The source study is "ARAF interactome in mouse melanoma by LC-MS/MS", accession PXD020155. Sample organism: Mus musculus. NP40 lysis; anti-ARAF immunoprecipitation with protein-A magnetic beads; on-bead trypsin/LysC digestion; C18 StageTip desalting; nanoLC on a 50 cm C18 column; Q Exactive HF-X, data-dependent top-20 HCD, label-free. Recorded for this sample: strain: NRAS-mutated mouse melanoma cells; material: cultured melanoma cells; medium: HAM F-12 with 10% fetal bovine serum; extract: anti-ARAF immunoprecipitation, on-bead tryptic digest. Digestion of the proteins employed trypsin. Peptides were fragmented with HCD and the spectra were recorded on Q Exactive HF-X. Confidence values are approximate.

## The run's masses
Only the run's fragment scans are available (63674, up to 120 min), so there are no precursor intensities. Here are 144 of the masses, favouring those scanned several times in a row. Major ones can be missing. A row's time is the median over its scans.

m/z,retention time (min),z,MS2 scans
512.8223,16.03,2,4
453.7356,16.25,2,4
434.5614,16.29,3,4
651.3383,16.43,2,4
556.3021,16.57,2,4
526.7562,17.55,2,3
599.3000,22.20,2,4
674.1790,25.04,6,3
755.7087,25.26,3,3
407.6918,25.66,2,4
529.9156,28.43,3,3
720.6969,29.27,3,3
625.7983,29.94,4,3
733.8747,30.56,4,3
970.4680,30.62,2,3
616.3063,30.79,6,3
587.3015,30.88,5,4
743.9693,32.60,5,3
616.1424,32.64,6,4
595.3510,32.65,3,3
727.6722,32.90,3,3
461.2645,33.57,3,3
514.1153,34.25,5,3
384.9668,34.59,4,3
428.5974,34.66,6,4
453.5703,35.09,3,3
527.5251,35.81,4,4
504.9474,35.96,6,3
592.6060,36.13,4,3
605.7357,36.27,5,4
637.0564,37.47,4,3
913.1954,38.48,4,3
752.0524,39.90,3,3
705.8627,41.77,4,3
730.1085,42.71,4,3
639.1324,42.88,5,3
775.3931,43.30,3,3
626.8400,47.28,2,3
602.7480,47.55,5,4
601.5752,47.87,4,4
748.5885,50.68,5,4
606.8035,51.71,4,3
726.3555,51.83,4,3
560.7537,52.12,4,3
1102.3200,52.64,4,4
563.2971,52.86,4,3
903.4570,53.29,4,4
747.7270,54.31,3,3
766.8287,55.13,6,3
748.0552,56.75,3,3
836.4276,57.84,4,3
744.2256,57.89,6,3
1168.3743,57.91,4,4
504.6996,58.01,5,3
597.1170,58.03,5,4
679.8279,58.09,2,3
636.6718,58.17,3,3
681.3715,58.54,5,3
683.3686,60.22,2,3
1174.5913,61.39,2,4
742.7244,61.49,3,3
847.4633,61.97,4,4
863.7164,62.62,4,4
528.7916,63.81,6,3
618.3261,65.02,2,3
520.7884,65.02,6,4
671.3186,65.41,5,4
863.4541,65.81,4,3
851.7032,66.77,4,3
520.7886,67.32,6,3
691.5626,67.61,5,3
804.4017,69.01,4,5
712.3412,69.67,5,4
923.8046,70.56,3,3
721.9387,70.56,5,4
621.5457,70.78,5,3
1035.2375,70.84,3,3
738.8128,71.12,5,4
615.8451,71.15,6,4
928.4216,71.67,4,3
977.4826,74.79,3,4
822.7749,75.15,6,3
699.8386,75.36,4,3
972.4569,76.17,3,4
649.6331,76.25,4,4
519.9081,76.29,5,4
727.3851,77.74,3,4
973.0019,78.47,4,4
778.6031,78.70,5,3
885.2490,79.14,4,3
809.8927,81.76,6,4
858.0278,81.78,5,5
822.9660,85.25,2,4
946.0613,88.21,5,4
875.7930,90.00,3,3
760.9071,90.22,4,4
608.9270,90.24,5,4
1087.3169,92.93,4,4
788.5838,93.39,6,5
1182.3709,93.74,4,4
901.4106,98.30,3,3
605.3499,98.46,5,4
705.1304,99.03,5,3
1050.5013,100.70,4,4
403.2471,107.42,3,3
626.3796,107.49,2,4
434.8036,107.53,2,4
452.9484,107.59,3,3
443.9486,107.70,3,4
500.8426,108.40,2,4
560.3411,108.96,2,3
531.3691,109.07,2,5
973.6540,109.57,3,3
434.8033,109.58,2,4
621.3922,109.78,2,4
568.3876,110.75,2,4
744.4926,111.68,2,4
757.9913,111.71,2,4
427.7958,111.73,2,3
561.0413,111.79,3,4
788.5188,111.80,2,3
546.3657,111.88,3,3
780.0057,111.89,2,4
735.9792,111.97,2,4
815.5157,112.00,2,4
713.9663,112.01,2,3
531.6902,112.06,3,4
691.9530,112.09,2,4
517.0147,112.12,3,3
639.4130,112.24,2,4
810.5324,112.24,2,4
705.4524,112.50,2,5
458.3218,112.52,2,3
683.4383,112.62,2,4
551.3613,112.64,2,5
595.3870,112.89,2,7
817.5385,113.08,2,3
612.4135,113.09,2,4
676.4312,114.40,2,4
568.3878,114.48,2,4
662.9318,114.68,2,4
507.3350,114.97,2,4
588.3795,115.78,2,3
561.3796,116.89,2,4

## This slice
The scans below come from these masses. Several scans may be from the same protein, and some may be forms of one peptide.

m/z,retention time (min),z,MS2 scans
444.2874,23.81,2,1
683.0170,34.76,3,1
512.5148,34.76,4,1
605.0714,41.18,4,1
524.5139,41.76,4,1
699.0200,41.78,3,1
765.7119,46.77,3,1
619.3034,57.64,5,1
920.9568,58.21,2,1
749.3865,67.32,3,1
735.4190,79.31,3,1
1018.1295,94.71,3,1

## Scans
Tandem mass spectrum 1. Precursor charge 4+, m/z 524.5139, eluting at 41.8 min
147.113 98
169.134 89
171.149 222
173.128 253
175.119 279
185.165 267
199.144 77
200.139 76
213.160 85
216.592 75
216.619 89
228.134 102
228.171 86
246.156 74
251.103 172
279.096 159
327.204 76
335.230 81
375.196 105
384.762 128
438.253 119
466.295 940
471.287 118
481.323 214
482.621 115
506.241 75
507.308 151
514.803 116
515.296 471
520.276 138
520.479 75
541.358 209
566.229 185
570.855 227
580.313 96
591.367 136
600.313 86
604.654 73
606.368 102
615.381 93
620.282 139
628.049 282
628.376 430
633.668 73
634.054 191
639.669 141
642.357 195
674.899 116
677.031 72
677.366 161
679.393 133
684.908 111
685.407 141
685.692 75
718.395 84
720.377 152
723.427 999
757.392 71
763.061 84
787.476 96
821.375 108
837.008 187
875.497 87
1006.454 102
Best hit: HEANNLQLKEGLQNMEAR
Confidence: probable
Next best: none
What each peak is: 175.119 -> y1; 246.156 -> y2; 375.196 -> y3; 506.241 -> y4; 566.229 -> b5; 620.282 -> y5

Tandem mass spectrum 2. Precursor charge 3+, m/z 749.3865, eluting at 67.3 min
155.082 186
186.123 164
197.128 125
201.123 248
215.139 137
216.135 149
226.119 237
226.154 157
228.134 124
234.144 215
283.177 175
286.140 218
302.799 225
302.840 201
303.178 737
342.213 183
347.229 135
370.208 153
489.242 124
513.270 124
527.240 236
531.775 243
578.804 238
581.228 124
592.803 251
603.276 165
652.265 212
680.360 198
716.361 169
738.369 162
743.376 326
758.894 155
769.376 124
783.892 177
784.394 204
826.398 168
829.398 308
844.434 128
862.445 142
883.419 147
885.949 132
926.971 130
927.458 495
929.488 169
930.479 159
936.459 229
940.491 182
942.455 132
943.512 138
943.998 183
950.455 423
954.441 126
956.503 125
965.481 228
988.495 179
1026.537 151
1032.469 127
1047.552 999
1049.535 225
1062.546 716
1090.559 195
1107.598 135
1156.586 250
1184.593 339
Best hit: EYRVTIVADHPGIDFGELSK
Confidence: probable
Next best: none
What each peak is: 216.135 -> y2-H2O; 234.144 -> y2; 286.140 -> internal VAD; 347.229 -> y3; 531.775 -> y10++; 592.803 -> b10++; 680.360 -> y6; 743.376 -> precursor-H2O+++; 783.892 -> b14++; 784.394 -> b14++ isotope; 885.949 -> b16++; 950.455 -> b17++; 965.481 -> y9; 1047.552 -> b9; 1062.546 -> y10; 1184.593 -> b10

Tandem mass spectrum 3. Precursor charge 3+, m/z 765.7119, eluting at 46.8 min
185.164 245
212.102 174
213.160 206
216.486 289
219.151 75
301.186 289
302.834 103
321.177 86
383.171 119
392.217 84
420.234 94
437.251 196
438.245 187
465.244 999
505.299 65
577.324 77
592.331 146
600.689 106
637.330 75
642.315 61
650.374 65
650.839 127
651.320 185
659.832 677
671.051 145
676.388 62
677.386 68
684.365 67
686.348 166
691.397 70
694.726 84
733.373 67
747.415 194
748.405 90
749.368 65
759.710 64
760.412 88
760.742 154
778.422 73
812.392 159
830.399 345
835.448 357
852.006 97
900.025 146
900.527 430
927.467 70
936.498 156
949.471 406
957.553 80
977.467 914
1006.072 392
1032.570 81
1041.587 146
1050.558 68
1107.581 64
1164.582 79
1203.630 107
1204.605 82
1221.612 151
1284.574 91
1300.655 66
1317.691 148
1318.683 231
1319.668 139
Best hit: VSRVEDGSFPGGGNTGSVSLASSK
Confidence: secure
Next best: none
What each peak is: 212.102 -> internal PGG; 321.177 -> y3; 392.217 -> y4; 505.299 -> y5; 592.331 -> y6; 650.839 -> y15-H2O++; 651.320 -> y15-NH3++; 659.832 -> y15++; 686.348 -> b6; 691.397 -> y7; 733.373 -> y16++; 759.710 -> precursor-H2O+++; 760.412 -> y8-H2O; 778.422 -> y8; 812.392 -> b8-H2O; 830.399 -> b8; 835.448 -> y9; 936.498 -> y10; 949.471 -> a9; 977.467 -> b9; 1050.558 -> y11; 1107.581 -> y12; 1164.582 -> y13; 1221.612 -> y14; 1300.655 -> y15-H2O; 1318.683 -> y15

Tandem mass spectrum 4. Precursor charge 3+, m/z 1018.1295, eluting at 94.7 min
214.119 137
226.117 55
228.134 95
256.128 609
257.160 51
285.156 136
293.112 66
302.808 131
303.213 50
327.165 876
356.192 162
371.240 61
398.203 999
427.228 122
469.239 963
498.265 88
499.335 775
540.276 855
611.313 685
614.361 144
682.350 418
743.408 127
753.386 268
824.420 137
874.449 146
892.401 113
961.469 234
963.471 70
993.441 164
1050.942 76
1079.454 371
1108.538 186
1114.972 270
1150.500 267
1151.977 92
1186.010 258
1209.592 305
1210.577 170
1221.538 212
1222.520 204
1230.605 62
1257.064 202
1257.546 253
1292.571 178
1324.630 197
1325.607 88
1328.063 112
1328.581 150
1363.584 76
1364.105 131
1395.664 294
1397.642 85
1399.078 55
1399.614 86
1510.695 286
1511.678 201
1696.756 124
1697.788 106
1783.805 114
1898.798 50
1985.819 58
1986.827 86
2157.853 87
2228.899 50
Best hit: [+42.0106]-AAAAAAAAAAAAGDSDSWDADTFSMEDPVRK
Confidence: secure
Next best: none
What each peak is: 214.119 -> internal AAA; 228.134 -> a3; 256.128 -> b3; 285.156 -> internal AAAA; 303.213 -> y2; 327.165 -> b4; 398.203 -> b5; 469.239 -> b6; 499.335 -> y4; 540.276 -> b7; 611.313 -> b8; 614.361 -> y5; 682.350 -> b9; 743.408 -> y6; 753.386 -> b10; 824.420 -> b11; 874.449 -> y7; 892.401 -> y15++; 961.469 -> y8; 993.441 -> y17++; 1050.942 -> y18++; 1079.454 -> y19++; 1108.538 -> y9; 1114.972 -> y20++; 1150.500 -> y21++; 1186.010 -> y22++; 1209.592 -> y10; 1221.538 -> y23++; 1257.064 -> y24++; 1292.571 -> y25++; 1324.630 -> y11; 1328.063 -> y26++; 1363.584 -> y27++; 1395.664 -> y12; 1510.695 -> y13; 1696.756 -> y14; 1783.805 -> y15; 1898.798 -> y16; 1985.819 -> y17; 1986.827 -> y17 isotope; 2228.899 -> y20

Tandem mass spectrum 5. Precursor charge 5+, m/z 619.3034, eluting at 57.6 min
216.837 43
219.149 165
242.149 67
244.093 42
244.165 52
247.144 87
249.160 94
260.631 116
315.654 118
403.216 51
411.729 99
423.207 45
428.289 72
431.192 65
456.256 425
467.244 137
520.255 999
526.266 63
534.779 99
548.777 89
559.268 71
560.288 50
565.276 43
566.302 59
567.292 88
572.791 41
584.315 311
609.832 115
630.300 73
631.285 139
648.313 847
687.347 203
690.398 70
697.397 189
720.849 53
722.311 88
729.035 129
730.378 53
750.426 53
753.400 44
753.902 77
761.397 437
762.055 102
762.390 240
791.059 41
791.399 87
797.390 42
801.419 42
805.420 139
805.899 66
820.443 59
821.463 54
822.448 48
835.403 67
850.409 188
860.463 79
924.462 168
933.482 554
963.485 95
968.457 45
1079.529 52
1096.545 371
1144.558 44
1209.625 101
Best hit: HYDRAKELDPTNMTYITNQAAVHFEK
Confidence: uncertain
Next best: none
What each peak is: 560.288 -> y4; 572.791 -> y10++; 720.849 -> b12++; 730.378 -> y6; 761.397 -> y13++; 801.419 -> y7; 1144.558 -> y10

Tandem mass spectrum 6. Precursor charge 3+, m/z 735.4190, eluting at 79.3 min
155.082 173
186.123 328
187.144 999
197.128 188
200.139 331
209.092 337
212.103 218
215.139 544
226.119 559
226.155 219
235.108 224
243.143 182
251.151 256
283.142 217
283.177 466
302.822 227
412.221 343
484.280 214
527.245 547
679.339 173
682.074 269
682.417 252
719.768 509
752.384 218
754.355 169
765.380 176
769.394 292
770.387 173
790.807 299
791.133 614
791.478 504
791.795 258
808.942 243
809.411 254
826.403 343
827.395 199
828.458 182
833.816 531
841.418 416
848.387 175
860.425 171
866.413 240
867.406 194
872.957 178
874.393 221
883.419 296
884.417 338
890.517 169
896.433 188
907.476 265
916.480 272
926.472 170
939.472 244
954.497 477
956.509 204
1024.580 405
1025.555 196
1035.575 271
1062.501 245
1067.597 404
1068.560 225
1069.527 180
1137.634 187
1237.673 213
Best hit: LARDEQGALLLGHELQSLLK
Confidence: probable
Next best: none
What each peak is: 187.144 -> y3++; 484.280 -> y8++; 682.417 -> y12++; 770.387 -> b7; 808.942 -> b15++; 841.418 -> b8; 872.957 -> b16++; 907.476 -> b17-H2O++; 916.480 -> b17++; 954.497 -> b9; 1024.580 -> y9; 1067.597 -> b10; 1237.673 -> b12

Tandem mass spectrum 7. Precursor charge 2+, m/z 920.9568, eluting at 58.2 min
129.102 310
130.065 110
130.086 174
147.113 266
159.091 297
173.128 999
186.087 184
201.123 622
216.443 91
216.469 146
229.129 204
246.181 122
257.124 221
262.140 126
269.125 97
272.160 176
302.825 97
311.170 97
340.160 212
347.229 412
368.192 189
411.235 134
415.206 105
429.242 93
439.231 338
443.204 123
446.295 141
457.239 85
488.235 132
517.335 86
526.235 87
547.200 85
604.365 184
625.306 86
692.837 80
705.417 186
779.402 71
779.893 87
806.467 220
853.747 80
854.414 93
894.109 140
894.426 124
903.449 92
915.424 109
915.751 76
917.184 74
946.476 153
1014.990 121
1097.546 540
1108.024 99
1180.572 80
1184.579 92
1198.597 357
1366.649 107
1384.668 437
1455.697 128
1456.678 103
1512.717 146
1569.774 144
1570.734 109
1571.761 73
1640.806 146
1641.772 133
Best hit: none found

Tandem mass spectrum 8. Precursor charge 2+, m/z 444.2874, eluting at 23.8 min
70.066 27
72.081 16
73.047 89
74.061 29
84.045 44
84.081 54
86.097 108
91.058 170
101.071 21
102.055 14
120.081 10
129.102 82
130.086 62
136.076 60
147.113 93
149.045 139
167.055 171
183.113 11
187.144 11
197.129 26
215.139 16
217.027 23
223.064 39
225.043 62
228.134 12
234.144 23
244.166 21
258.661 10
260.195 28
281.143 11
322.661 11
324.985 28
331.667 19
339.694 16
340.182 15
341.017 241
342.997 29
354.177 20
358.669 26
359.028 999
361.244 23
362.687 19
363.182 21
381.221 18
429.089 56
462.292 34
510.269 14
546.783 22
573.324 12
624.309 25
Best hit: unassigned

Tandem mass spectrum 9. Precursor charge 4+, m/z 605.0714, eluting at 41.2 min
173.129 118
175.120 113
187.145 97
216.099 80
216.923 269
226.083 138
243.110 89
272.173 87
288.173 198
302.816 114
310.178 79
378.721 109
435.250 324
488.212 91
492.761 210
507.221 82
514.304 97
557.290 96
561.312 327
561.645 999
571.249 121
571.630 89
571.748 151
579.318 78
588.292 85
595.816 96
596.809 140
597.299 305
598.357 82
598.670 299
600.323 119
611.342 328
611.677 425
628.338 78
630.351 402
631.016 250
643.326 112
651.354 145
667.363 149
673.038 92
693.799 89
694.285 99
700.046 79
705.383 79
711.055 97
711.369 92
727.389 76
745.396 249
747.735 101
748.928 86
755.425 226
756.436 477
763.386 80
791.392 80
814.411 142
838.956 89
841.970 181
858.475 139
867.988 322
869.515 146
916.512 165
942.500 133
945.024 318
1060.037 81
Best hit: ASQNQGPPQPRDVALLQERANK
Confidence: probable
Next best: none
What each peak is: 611.342 -> y16+++; 611.677 -> y16+++ isotope; 630.351 -> y17+++; 673.038 -> y18+++; 711.055 -> y19+++; 727.389 -> y6-H2O; 745.396 -> y6; 755.425 -> y13++; 858.475 -> y7; 867.988 -> y15++; 916.512 -> y16++; 945.024 -> y17++

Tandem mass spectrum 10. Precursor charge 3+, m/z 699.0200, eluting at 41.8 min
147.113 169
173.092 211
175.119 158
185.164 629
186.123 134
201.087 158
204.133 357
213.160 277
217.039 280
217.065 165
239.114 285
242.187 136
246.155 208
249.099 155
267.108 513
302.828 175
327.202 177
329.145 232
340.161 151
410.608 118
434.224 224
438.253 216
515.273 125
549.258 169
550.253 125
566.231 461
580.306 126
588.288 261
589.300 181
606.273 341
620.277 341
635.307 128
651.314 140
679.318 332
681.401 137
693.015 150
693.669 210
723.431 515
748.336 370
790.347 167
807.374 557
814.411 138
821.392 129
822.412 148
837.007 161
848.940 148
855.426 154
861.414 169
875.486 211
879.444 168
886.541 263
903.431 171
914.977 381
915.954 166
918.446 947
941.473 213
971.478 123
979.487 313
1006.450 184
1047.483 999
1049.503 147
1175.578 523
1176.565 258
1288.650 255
Same neutral mass as scan 1, in a different charge state and at about the same time. The peaks in common include scan 1's b5, y1, y2 and y5.
Best hit: HEANNLQLKEGLQNMEAR
Confidence: secure
Next best: none
What each peak is: 173.092 -> internal EA-CO; 175.119 -> y1; 201.087 -> internal EA; 239.114 -> a2; 242.187 -> internal LK; 246.155 -> y2; 249.099 -> b2-H2O; 267.108 -> b2; 340.161 -> b6++; 566.231 -> b5; 580.306 -> b10-H2O++; 588.288 -> y10++; 589.300 -> b10++; 620.277 -> y5; 651.314 -> a6; 679.318 -> b6; 693.015 -> precursor-H2O+++; 748.336 -> y6; 790.347 -> b7-NH3; 807.374 -> b7; 861.414 -> y7; 879.444 -> y15++; 903.431 -> b8-NH3; 914.977 -> y16++; 918.446 -> y8; 979.487 -> y17++; 1047.483 -> y9; 1175.578 -> y10; 1288.650 -> y11

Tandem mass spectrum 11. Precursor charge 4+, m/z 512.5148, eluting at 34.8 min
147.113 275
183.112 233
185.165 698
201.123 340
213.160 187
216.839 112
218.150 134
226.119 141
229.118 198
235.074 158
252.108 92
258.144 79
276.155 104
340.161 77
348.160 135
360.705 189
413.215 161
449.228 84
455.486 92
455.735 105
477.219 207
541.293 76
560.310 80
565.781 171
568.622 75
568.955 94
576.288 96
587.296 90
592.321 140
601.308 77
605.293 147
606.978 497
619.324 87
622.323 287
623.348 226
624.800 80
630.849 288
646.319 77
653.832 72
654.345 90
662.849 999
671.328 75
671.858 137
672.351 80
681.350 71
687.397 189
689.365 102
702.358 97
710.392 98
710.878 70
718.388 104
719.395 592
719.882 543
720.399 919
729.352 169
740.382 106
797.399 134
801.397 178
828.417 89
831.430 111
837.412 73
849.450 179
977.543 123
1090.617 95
Best hit: LDPQNHVLYSNRSAAYAK
Confidence: probable
Next best: none
What each peak is: 147.113 -> y1; 201.123 -> a2; 218.150 -> y2; 229.118 -> b2; 340.161 -> internal PQN; 455.486 -> y16++++; 455.735 -> y16++++ isotope; 477.219 -> internal PQNH; 565.781 -> y10++; 576.288 -> internal PQNHV; 606.978 -> y16+++; 622.323 -> y11++; 662.849 -> y12-H2O++; 671.858 -> y12++; 740.382 -> y13++
Probably co-isolated: VLSM[+15.9949]LKEPPLHEK, charge 3, m/z 512.95; its peaks: 213.160 -> b2; 276.155 -> y2; 413.215 -> y3; 560.310 -> b5; 623.348 -> y5; 720.399 -> y6; 849.450 -> y7; 977.543 -> y8; 1090.617 -> y9

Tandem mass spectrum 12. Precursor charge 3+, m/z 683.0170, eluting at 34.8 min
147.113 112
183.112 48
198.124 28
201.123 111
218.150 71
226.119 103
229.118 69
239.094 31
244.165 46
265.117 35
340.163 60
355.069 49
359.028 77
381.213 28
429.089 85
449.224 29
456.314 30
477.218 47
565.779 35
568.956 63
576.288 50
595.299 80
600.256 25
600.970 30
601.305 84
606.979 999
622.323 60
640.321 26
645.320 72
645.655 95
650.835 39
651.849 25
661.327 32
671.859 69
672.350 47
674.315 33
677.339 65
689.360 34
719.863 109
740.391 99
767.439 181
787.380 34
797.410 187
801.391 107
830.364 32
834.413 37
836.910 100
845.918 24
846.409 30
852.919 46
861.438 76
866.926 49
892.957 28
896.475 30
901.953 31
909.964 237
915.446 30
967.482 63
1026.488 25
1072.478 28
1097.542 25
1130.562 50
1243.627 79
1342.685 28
Same neutral mass as scan 11, in a different charge state and at about the same time. The peaks in common include scan 11's b2, y1, y2, y10++, y11++, y12++, y13++ and y16+++.
Best hit: LDPQNHVLYSNRSAAYAK
Confidence: secure
Next best: none
What each peak is: 147.113 -> y1; 201.123 -> a2; 218.150 -> y2; 229.118 -> b2; 340.163 -> internal PQN; 381.213 -> y3; 477.218 -> internal PQNH; 565.779 -> y10++; 576.288 -> internal PQNHV; 606.979 -> y16+++; 622.323 -> y11++; 645.320 -> y17+++; 645.655 -> y17+++ isotope; 671.859 -> y12++; 677.339 -> precursor-NH3+++; 740.391 -> y13++; 787.380 -> b7-NH3; 797.410 -> y14++; 852.919 -> y15-NH3++; 861.438 -> y15++; 909.964 -> y16++; 915.446 -> b16++; 1130.562 -> y10

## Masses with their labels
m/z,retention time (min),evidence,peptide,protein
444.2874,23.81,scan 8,unlabelled,-
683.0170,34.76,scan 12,LDPQNHVLYSNRSAAYAK,Stip1
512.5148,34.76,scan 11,LDPQNHVLYSNRSAAYAK,Stip1
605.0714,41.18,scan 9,ASQNQGPPQPRDVALLQERANK,Maged1
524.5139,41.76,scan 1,HEANNLQLKEGLQNMEAR,Stip1
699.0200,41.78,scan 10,HEANNLQLKEGLQNMEAR,Stip1
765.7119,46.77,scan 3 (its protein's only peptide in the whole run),VSRVEDGSFPGGGNTGSVSLASSK,Enah (rests on one peptide)
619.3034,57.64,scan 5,HYDRAKELDPTNMTYITNQAAVHFEK (uncertain),"Stip1, if the peptide is right"
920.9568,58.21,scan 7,unlabelled,-
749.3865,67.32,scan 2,EYRVTIVADHPGIDFGELSK,Hmgxb4
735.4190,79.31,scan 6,LARDEQGALLLGHELQSLLK,Hmgxb4
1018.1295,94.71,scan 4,[+42.0106]-AAAAAAAAAAAAGDSDSWDADTFSMEDPVRK,Eif3j2

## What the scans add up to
- Scans 1, 10, 11 and 12: 2 peptides of Stress-induced-phosphoprotein 1 (Stip1, Q60864). These scans cover residues 33-50 and 101-118 of its 543 residues. Scan 5 may belong here too.
- Scans 2 and 6: 2 peptides of High mobility group protein 2-like 1 (Hmgxb4, Q80Y32). These scans cover residues 227-246 and 413-432 of its 594 residues.